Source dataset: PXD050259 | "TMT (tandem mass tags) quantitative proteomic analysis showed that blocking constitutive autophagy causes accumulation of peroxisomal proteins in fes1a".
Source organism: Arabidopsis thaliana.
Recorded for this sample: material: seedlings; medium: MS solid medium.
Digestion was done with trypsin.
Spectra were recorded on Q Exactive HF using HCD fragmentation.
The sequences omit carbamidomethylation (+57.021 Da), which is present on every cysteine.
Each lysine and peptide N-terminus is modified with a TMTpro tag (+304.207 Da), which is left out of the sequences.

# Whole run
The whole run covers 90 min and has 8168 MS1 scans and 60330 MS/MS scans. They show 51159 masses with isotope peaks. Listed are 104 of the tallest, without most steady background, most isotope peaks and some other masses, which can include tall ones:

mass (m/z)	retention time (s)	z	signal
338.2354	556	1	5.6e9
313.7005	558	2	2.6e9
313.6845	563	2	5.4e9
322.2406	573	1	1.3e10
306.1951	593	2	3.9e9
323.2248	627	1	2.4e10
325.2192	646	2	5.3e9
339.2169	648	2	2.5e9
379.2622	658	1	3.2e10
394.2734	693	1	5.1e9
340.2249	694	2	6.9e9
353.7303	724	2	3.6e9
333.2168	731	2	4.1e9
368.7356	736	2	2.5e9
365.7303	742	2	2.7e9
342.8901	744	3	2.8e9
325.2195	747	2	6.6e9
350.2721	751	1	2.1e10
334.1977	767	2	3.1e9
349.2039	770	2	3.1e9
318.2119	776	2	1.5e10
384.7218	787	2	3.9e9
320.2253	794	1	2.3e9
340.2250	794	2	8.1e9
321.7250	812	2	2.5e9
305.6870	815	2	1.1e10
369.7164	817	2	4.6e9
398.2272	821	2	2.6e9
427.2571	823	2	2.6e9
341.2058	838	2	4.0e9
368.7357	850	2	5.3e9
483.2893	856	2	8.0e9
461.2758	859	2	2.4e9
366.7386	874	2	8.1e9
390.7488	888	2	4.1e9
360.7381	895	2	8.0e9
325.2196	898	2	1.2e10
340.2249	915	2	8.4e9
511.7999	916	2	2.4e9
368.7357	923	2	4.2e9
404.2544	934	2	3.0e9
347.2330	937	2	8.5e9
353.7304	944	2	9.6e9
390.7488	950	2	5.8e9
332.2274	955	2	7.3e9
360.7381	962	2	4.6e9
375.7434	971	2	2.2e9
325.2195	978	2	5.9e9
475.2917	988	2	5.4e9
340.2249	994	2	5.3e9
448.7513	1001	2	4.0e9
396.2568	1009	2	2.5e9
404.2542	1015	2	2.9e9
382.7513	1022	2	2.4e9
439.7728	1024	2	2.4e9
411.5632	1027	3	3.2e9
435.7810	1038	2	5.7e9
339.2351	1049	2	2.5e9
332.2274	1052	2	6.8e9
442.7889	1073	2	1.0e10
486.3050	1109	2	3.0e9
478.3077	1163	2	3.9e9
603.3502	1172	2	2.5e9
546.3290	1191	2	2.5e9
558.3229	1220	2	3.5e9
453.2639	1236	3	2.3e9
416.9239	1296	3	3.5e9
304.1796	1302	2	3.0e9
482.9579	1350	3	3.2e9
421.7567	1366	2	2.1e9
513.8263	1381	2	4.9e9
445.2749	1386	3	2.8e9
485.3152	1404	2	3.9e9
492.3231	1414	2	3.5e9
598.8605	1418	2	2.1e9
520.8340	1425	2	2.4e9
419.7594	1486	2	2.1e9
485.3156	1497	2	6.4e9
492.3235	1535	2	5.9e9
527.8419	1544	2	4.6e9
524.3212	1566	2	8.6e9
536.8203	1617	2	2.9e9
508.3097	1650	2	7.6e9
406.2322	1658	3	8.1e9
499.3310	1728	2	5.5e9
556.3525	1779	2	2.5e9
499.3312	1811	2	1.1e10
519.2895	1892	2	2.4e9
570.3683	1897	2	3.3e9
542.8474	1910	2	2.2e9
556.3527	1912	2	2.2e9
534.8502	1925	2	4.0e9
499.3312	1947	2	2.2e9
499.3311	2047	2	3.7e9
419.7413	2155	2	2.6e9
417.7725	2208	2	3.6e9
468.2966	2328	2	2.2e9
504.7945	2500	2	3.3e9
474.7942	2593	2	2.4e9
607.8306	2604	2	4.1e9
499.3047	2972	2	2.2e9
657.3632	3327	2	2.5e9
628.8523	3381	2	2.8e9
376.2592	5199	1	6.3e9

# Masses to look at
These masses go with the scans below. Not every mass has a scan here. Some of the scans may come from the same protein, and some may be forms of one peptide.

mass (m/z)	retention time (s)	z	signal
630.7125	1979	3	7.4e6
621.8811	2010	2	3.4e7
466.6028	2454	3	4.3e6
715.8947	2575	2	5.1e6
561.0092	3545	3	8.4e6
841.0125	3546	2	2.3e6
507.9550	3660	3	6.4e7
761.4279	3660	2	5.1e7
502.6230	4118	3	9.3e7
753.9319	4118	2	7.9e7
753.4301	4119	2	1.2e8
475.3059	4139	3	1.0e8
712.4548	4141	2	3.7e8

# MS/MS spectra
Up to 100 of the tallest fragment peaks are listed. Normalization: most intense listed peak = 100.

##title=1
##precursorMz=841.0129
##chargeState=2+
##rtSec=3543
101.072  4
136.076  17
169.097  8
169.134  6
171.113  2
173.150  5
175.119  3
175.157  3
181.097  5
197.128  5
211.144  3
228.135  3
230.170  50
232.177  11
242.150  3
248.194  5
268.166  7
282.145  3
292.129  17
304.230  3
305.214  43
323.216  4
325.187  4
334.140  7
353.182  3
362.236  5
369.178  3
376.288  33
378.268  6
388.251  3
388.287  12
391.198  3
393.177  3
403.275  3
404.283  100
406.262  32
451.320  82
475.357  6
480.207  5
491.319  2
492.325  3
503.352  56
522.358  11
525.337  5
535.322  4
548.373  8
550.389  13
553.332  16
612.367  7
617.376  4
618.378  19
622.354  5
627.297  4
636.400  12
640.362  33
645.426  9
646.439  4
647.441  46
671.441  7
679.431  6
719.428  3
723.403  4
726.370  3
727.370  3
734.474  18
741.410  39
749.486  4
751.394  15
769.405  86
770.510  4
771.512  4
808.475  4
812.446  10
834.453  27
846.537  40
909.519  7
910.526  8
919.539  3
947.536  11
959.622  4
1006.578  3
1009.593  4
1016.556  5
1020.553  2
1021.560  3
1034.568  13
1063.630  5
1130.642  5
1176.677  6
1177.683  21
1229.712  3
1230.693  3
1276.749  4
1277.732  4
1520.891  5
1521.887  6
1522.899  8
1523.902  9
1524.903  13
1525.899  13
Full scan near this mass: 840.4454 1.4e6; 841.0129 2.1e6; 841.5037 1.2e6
Annotation: 404.283 -> b1, 451.320 -> y1, 503.352 -> b2, 647.441 -> y3, 305.214 -> intact tag, 376.288 -> a1, 834.453 -> b5, 618.378 -> b3, 734.474 -> y4, 1034.568 -> b7, 550.389 -> y2, 947.536 -> b6, 475.357 -> a2, 1063.630 -> y7, 1016.556 -> b7-H2O, 1277.732 -> y9, 1230.693 -> b9, 919.539 -> a6, 719.428 -> b4, 1006.578 -> a7
Call: VVDTDLSPVK
Conf.: 0.90
Other candidates: none in contention
From: Probable carboxylesterase 8 (CXE8, O64640)
Probably co-isolated: VVPAVTEEVK/2 at m/z 840.02, with 671.441 -> b4, 679.431 -> y3, 770.510 -> b5, 808.475 -> y4, 909.519 -> y5, 1176.677 -> y8

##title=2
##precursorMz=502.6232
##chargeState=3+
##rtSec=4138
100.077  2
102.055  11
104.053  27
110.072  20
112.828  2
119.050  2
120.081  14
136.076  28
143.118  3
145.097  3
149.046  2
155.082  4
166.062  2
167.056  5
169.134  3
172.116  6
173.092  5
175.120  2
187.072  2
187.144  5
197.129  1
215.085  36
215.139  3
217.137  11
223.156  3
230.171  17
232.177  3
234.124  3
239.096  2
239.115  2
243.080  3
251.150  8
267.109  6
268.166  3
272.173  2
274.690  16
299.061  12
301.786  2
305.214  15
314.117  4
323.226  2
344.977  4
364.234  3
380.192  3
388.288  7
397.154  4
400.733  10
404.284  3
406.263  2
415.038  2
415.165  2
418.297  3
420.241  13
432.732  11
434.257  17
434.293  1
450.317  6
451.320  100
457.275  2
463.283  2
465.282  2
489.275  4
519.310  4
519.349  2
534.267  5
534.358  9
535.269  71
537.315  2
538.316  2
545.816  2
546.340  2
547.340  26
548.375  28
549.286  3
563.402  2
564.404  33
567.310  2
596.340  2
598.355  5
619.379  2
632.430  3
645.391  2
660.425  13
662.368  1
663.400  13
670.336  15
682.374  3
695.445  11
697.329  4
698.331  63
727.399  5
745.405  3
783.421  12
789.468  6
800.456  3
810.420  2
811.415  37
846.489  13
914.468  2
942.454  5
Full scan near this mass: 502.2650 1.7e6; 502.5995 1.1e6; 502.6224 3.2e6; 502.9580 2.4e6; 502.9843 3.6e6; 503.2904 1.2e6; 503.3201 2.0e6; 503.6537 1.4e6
Annotation: 451.320 -> y1, 535.269 -> b2, 698.331 -> b3, 811.415 -> b4, 564.404 -> y2, 136.076 -> immonium Y, 104.053 -> immonium M, 670.336 -> a3, 305.214 -> intact tag, 420.241 -> b1, 783.421 -> a4, 695.445 -> y3, 942.454 -> b5, 434.293 -> y1-NH3
Call: DDYLMIK
Conf.: 0.98
Other candidates: none in contention
From: Large ribosomal subunit protein uL3z (ARP1, P17094)

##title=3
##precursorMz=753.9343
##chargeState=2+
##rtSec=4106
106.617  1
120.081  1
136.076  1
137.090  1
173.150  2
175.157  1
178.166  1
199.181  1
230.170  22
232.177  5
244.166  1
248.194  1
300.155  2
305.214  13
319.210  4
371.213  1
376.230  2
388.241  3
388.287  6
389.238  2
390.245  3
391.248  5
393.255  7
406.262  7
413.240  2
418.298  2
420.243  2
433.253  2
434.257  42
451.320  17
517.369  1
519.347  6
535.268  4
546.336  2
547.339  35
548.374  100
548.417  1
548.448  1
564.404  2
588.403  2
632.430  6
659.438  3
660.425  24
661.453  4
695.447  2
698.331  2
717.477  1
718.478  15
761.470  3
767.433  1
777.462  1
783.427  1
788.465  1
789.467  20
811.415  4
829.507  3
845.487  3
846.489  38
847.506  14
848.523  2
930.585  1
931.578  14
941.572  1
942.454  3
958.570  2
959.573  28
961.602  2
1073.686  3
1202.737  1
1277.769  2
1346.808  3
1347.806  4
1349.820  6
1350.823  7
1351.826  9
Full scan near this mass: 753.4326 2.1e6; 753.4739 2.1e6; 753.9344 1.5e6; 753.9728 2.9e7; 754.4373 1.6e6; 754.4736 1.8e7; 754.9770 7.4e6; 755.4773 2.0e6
Annotation: 451.320 -> y1, 305.214 -> intact tag, 535.268 -> b2, 811.415 -> b4, 942.454 -> b5, 698.331 -> b3, 564.404 -> y2, 420.243 -> b1, 695.447 -> y3, 136.076 -> immonium Y
Call: DDYLMIK at M+1
Conf.: 0.75
Other candidates: none in contention
From: Large ribosomal subunit protein uL3z (ARP1, P17094), if the peptide is right

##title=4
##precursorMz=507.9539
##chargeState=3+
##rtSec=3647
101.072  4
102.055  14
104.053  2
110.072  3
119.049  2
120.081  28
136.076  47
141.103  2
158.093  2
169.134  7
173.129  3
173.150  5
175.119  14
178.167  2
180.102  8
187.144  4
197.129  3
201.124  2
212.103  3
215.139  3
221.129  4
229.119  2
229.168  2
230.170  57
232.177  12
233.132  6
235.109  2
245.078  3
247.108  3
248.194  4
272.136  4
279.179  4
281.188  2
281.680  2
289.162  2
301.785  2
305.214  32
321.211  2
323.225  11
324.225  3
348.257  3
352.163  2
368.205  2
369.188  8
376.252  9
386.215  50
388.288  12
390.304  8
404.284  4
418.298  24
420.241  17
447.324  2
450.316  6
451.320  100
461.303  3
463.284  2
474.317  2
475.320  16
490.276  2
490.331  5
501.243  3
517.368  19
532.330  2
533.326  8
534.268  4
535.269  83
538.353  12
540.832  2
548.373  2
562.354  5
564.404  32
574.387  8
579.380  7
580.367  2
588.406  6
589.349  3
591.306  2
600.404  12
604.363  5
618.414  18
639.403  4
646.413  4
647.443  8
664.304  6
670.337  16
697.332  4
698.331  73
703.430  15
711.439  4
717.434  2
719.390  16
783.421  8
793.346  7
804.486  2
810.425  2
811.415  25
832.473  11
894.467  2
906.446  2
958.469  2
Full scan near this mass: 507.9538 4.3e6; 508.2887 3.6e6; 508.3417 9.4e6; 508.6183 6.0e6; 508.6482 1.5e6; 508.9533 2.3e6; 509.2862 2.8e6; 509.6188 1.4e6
Against scan 2, the neutral mass is about 15.99 Da heavier. Recurring here: scan 2's b1, b2, b3, b4, y1 and y2. Shifted by that mass: scan 2's y3 to 711.439.
Annotation: 451.320 -> y1, 535.269 -> b2, 698.331 -> b3, 136.076 -> immonium Y, 305.214 -> intact tag, 564.404 -> y2, 811.415 -> b4, 420.241 -> b1, 670.337 -> a3, 783.421 -> a4, 647.443 -> y3-CH4SO, 711.439 -> y3, 104.053 -> immonium M
Call: DDYLM(ox)IK
Conf.: 0.98
Other candidates: none in contention
From: Large ribosomal subunit protein uL3z (ARP1, P17094)
Probably co-isolated: IVTIEYDPNR/3 at m/z 508.62, with 175.119 -> y1, 289.162 -> y2, 386.215 -> y3, 501.243 -> y4, 517.368 -> b2, 618.414 -> b3, 664.304 -> y5, 793.346 -> y6

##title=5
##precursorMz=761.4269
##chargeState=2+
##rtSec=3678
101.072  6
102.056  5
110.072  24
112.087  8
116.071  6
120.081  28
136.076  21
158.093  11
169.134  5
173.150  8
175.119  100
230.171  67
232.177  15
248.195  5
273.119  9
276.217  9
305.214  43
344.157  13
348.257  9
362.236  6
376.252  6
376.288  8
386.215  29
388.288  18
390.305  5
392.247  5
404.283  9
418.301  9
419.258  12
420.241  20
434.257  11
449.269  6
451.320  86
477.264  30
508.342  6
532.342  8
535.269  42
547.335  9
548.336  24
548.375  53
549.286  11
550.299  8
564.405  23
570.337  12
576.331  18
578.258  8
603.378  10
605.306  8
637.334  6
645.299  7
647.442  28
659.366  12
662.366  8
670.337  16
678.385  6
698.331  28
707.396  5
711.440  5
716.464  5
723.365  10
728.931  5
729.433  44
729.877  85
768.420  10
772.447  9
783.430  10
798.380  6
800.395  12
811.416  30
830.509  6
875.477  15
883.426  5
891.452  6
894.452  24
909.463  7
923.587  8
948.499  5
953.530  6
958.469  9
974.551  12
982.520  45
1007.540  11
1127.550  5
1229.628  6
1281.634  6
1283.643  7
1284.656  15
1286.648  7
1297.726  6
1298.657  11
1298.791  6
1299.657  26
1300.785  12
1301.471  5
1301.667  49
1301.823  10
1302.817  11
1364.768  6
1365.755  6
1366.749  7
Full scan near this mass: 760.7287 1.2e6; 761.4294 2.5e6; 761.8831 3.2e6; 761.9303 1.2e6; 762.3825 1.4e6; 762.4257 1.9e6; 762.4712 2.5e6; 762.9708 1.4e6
Same neutral mass as scan 4, at another charge. The peaks in common include scan 4's b1, b2, b3, b4, y1, y2 and y3.
Annotation: 451.320 -> y1, 729.433 -> prec-CH4SO++, 305.214 -> intact tag, 535.269 -> b2, 811.416 -> b4, 698.331 -> b3, 647.442 -> y3-CH4SO, 894.452 -> b5-CH4SO, 564.405 -> y2, 136.076 -> immonium Y, 420.241 -> b1, 670.337 -> a3, 1007.540 -> b6-CH4SO, 923.587 -> y5-CH4SO, 392.247 -> a1, 711.440 -> y3
Call: DDYLM(ox)IK
Conf.: 0.98
Other candidates: none in contention
From: Large ribosomal subunit protein uL3z (ARP1, P17094)

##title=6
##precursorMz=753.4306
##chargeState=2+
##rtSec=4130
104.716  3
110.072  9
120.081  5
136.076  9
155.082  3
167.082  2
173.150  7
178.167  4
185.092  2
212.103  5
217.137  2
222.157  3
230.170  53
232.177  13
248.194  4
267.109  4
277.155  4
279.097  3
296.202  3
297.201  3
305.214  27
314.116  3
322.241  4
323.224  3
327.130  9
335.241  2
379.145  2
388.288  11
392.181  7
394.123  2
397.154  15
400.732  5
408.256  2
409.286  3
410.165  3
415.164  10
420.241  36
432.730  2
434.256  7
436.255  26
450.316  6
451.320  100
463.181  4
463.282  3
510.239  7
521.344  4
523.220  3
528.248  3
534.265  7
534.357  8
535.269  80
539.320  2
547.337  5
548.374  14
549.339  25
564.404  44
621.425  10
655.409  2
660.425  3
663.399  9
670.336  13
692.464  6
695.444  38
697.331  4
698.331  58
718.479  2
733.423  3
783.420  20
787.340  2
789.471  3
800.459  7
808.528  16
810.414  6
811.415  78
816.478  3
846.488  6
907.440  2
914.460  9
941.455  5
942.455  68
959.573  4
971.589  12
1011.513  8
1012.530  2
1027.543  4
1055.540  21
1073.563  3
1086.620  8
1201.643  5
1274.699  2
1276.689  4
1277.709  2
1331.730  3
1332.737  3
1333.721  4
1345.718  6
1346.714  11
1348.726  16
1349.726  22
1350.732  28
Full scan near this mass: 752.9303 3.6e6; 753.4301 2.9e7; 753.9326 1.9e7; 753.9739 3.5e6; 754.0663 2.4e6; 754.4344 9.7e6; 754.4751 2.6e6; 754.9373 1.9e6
The same neutral mass as scan 2, in a different charge state and at about the same time. Recurring here: scan 2's b1, b2, b3, b4, b5, y1, y2 and y3.
Annotation: 451.320 -> y1, 535.269 -> b2, 811.415 -> b4, 942.455 -> b5, 698.331 -> b3, 564.404 -> y2, 695.444 -> y3, 420.241 -> b1, 305.214 -> intact tag, 1055.540 -> b6, 783.420 -> a4, 808.528 -> y4, 670.336 -> a3, 971.589 -> y5, 914.460 -> a5, 136.076 -> immonium Y, 1086.620 -> y6, 392.181 -> int(DYL), 1027.543 -> a6, 277.155 -> int(YL), 279.097 -> int(DY), 523.220 -> int(DYLM)
Call: DDYLMIK
Conf.: 0.99
Other candidates: none in contention
From: Large ribosomal subunit protein uL3z (ARP1, P17094)
Probably co-isolated: ELIEGLPK/2 at m/z 753.97, with 547.337 -> b2, 548.374 -> y2, 660.425 -> b3, 718.479 -> y4, 789.471 -> b4, 846.488 -> b5, 959.573 -> b6

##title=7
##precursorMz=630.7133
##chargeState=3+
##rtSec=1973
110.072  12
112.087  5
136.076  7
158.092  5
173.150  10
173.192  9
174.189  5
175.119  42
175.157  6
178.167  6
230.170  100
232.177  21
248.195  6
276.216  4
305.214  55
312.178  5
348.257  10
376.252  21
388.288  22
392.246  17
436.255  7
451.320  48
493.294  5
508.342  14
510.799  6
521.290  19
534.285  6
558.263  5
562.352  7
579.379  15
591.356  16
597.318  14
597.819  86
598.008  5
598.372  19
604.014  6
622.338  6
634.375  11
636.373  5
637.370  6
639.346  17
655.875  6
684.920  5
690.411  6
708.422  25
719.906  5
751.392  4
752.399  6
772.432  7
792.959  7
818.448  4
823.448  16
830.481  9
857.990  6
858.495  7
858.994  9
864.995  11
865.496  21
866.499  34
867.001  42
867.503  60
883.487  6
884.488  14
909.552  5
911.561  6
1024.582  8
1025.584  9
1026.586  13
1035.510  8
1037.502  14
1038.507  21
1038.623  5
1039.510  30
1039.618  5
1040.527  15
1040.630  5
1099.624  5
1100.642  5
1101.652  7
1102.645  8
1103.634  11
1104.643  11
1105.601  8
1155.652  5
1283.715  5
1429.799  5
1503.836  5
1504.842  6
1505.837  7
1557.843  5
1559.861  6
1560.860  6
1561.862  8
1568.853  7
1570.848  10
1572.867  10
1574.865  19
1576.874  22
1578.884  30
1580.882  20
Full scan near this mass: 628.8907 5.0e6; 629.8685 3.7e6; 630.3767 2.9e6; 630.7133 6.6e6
Annotation: 305.214 -> intact tag, 451.320 -> y1, 708.422 -> y3, 521.290 -> b2, 392.246 -> b1, 823.448 -> y4, 591.356 -> b5++, 579.379 -> y2, 634.375 -> b3, 562.352 -> y2-NH3, 655.875 -> b6++, 690.411 -> y3-H2O, 719.906 -> b7++, 493.294 -> a2, 684.920 -> y6++
Call: SELKDEQK at M+1
Conf.: 0.90
Other candidates: none in contention
From: Defective in cullin neddylation protein (At3g12760, Q9LTV9)

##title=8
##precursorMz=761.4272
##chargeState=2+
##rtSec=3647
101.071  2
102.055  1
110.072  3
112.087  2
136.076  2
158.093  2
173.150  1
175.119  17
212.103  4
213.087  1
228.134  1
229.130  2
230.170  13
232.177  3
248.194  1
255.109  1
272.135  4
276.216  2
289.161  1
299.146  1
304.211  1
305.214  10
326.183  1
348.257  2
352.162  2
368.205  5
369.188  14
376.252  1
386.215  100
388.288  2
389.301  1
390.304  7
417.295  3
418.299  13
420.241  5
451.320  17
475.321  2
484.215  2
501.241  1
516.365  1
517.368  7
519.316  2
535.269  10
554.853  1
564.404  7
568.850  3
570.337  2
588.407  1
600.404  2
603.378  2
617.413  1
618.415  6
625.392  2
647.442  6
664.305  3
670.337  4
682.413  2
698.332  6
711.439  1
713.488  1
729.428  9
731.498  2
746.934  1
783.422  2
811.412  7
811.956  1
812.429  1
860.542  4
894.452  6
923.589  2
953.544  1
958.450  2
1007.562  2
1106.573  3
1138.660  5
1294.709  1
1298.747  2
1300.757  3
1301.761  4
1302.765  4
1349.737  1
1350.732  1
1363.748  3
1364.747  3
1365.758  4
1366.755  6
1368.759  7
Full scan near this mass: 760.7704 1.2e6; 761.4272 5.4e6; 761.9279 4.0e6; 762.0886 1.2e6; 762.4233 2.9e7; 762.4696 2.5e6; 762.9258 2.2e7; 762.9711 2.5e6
Same neutral mass as scan 4, at another charge and at about the same time. Shared peaks include that scan's b1, b2, b3, b4, y1, y2 and y3.
Annotation: 451.320 -> y1, 305.214 -> intact tag, 535.269 -> b2, 729.428 -> prec-CH4SO++, 564.404 -> y2, 811.412 -> b4, 698.332 -> b3, 647.442 -> y3-CH4SO, 894.452 -> b5-CH4SO, 420.241 -> b1, 670.337 -> a3, 783.422 -> a4, 136.076 -> immonium Y, 923.589 -> y5-CH4SO, 958.450 -> b5, 711.439 -> y3
Call: DDYLM(ox)IK
Conf.: 0.90
Other candidates: none in contention
From: Large ribosomal subunit protein uL3z (ARP1, P17094)

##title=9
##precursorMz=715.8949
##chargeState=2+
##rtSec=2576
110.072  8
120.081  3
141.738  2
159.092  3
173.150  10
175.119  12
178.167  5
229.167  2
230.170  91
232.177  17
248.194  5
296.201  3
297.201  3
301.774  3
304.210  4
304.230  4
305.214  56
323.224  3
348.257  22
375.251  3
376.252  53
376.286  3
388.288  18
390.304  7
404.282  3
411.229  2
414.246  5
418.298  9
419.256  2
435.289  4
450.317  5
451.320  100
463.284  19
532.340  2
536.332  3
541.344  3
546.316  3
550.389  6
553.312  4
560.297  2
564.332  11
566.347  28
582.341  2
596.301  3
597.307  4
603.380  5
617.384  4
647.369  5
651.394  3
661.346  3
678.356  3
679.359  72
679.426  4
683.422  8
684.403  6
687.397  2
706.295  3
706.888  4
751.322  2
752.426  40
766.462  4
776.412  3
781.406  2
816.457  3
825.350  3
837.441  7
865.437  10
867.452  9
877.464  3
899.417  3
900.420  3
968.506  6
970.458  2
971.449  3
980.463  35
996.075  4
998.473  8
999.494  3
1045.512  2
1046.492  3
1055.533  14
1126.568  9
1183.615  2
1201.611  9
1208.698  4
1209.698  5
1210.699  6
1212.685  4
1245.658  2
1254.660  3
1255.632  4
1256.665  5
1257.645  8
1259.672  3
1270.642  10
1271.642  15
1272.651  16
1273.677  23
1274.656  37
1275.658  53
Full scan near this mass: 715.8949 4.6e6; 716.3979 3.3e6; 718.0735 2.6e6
Annotation: 451.320 -> y1, 679.359 -> b4, 305.214 -> intact tag, 376.252 -> b1, 752.426 -> y3, 980.463 -> b6, 566.347 -> y2, 348.257 -> a1, 463.284 -> b2, 1055.533 -> y6, 564.332 -> b3, 865.437 -> b5, 867.452 -> y4, 837.441 -> a5, 968.506 -> y5, 706.888 -> prec-H2O++, 435.289 -> a2, 661.346 -> b4-H2O, 546.316 -> b3-H2O, 159.092 -> immonium W, 536.332 -> a3
Call: ASTDWDK
Conf.: 0.99
Other candidates: none in contention
From: 2,3-bisphosphoglycerate-independent phosphoglycerate mutase (At3g53470, F4JAF4)

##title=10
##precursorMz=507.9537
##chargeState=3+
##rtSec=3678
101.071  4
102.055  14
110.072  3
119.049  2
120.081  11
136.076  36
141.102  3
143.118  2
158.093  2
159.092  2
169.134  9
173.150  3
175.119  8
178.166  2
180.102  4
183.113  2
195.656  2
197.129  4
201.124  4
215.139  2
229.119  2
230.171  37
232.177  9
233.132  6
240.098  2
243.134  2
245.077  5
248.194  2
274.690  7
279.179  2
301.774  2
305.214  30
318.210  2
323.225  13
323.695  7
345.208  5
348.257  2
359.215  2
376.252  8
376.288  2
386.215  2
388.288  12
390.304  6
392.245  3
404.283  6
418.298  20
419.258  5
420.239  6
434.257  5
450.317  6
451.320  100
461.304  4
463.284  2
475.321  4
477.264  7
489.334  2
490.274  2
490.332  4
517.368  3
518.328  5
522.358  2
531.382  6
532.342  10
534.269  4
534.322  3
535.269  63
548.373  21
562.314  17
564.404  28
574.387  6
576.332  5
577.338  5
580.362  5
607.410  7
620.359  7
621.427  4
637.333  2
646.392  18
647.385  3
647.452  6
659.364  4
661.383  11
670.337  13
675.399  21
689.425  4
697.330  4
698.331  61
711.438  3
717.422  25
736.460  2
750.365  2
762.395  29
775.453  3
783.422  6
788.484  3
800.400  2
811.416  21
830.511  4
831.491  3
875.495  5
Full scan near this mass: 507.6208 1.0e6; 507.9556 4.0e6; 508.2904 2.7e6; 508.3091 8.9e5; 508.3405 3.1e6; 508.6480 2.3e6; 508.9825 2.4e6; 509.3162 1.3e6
The same neutral mass as scan 5, in a different charge state and at about the same time. The peaks in common include that scan's b1, b2, b3, b4, y1, y2 and y3.
Annotation: 451.320 -> y1, 535.269 -> b2, 698.331 -> b3, 136.076 -> immonium Y, 305.214 -> intact tag, 564.404 -> y2, 811.416 -> b4, 670.337 -> a3, 420.239 -> b1, 783.422 -> a4, 392.245 -> a1, 711.438 -> y3
Call: DDYLM(ox)IK
Conf.: 0.98
Other candidates: none in contention
From: Large ribosomal subunit protein uL3z (ARP1, P17094)

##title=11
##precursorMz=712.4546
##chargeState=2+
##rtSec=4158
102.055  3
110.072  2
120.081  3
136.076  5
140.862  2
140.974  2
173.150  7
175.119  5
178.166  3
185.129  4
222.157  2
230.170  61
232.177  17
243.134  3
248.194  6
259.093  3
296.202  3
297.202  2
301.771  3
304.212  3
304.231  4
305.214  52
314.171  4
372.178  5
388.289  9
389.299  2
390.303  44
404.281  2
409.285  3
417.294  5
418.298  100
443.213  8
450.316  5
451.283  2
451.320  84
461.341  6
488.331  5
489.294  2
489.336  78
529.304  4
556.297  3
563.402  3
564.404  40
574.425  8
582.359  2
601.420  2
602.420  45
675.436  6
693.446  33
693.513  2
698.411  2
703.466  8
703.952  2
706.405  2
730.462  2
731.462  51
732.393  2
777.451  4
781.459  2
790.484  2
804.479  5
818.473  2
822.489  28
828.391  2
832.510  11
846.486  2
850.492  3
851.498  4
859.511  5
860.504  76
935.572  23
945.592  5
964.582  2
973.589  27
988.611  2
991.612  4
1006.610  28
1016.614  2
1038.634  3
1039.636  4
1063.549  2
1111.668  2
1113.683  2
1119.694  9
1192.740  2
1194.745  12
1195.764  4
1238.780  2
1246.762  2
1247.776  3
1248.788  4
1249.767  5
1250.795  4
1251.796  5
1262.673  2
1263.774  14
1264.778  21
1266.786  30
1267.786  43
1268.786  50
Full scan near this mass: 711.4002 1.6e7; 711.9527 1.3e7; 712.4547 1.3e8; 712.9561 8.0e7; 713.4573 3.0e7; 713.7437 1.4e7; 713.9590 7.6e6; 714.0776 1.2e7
Annotation: 418.298 -> b1, 451.320 -> y1, 489.336 -> b2, 860.504 -> b5, 305.214 -> intact tag, 731.462 -> b4, 602.420 -> b3, 390.303 -> a1, 564.404 -> y2, 693.446 -> y3, 822.489 -> y4, 1006.610 -> y6, 973.589 -> b6, 935.572 -> y5, 832.510 -> a5, 574.425 -> a3, 703.466 -> a4, 443.213 -> int(ALEE), 675.436 -> y3-H2O, 461.341 -> a2, 804.479 -> y4-H2O, 372.178 -> int(LEE), 945.592 -> a6, 185.129 -> int(AL), 314.171 -> int(ALE), 243.134 -> int(LE), 259.093 -> int(EE), 102.055 -> immonium E
Call: LALEEIK
Conf.: 0.99
Other candidates: none in contention
From: Large ribosomal subunit protein uL3z (ARP1, P17094)

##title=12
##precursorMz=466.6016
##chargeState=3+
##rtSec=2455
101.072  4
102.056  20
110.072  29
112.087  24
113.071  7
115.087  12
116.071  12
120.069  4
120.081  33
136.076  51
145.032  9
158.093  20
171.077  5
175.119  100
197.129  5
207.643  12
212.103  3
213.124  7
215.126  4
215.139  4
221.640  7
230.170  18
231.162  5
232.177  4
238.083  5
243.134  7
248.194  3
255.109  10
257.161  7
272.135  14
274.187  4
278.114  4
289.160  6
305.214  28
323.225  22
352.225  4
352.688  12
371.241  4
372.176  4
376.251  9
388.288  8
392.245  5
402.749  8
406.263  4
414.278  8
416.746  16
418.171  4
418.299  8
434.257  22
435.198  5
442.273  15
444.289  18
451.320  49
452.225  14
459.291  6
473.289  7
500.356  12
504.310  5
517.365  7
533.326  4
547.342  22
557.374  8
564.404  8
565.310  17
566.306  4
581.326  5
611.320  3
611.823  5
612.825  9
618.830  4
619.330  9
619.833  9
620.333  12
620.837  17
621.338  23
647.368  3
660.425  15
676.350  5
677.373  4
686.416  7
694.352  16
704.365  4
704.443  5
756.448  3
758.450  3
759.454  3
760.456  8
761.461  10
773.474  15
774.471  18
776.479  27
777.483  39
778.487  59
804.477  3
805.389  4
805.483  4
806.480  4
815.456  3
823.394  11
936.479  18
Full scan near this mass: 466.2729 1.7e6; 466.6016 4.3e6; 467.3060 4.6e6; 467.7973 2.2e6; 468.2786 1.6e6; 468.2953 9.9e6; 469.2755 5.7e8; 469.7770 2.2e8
Annotation: 175.119 -> y1, 136.076 -> immonium Y, 305.214 -> intact tag, 112.087 -> immonium R-NH3, 102.056 -> immonium E, 158.093 -> y1-NH3, 936.479 -> y7, 565.310 -> y4, 416.746 -> b4++, 694.352 -> y5, 452.225 -> y3, 272.135 -> y2-NH3, 823.394 -> y6, 557.374 -> b2-NH3, 686.416 -> b3-NH3, 473.289 -> b5++, 289.160 -> y2, 231.162 -> b1++, 435.198 -> y3-NH3, 805.389 -> y6-H2O, 352.225 -> b3++, 372.176 -> int(LEE), 815.456 -> b4-NH3
Call: RLEELYNR at M+1
Conf.: 0.99
Other candidates: none in contention
From: Defective in cullin neddylation protein (At3g12760, Q9LTV9)

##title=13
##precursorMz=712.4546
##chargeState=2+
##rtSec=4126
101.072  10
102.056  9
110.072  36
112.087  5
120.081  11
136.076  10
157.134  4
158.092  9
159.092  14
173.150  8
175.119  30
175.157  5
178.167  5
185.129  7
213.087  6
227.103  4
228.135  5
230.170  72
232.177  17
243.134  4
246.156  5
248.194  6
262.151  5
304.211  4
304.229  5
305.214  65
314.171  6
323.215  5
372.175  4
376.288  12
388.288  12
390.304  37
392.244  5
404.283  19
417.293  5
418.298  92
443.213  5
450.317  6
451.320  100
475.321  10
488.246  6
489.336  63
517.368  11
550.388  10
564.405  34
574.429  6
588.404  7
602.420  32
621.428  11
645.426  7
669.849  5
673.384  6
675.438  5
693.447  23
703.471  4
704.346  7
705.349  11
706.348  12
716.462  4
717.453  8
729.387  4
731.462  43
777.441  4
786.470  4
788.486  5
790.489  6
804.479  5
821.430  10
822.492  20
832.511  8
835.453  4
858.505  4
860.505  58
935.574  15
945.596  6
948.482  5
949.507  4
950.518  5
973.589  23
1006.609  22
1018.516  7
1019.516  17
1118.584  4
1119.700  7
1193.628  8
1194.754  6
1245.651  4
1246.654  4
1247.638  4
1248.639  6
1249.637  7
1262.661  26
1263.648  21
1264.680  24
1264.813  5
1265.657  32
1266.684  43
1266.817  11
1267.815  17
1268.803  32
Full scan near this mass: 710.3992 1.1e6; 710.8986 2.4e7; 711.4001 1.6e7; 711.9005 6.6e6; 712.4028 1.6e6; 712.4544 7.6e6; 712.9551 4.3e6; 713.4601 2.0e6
Same precursor as scan 11. Shared peaks include that scan's b5, b6, y1, y2, y3, y4, y5 and y6.
Annotation: 451.320 -> y1, 418.298 -> b1, 305.214 -> intact tag, 489.336 -> b2, 860.505 -> b5, 731.462 -> b4, 390.304 -> a1, 564.405 -> y2, 602.420 -> b3, 693.447 -> y3, 973.589 -> b6, 1006.609 -> y6, 822.492 -> y4, 935.574 -> y5, 102.056 -> immonium E, 832.511 -> a5, 574.429 -> a3, 314.171 -> int(ALE), 945.596 -> a6, 443.213 -> int(ALEE), 804.479 -> y4-H2O, 675.438 -> y3-H2O, 703.471 -> a4, 372.175 -> int(LEE)
Call: LALEEIK
Conf.: 0.99
Other candidates: none in contention
From: Large ribosomal subunit protein uL3z (ARP1, P17094)

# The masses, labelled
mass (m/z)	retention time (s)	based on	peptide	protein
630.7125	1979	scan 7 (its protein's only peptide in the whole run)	SELKDEQK at M+1	Defective in cullin neddylation protein (Q9LTV9) (rests on one peptide)
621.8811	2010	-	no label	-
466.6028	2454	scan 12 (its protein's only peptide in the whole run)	RLEELYNR at M+1	Defective in cullin neddylation protein (Q9LTV9) (rests on one peptide)
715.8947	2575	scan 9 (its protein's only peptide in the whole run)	ASTDWDK	2,3-bisphosphoglycerate-independent phosphoglycerate mutase (F4JAF4) (rests on one peptide)
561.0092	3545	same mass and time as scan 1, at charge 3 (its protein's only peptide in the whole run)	VVDTDLSPVK	CXE8 (rests on one peptide)
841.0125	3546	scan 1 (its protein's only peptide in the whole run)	VVDTDLSPVK	CXE8 (rests on one peptide)
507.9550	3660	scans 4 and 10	DDYLM(ox)IK	ARP1
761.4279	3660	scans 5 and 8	DDYLM(ox)IK	ARP1
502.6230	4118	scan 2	DDYLMIK	ARP1
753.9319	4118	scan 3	DDYLMIK at M+1 (uncertain)	ARP1, if the peptide is right
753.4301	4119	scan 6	DDYLMIK	ARP1
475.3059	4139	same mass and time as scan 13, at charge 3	LALEEIK	ARP1
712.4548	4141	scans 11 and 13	LALEEIK	ARP1

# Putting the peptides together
- Scans 2, 4, 5, 6, 8, 10, 11 and 13: 2 peptides of Large ribosomal subunit protein uL3z (ARP1, P17094). These scans cover residues 323-329 and 353-359 of its 389 residues. Scan 3 may belong here too.
- Scans 7 and 12: 2 peptides of Defective in cullin neddylation protein (At3g12760, Q9LTV9). These scans cover residues 59-66 and 140-147 of its 250 residues.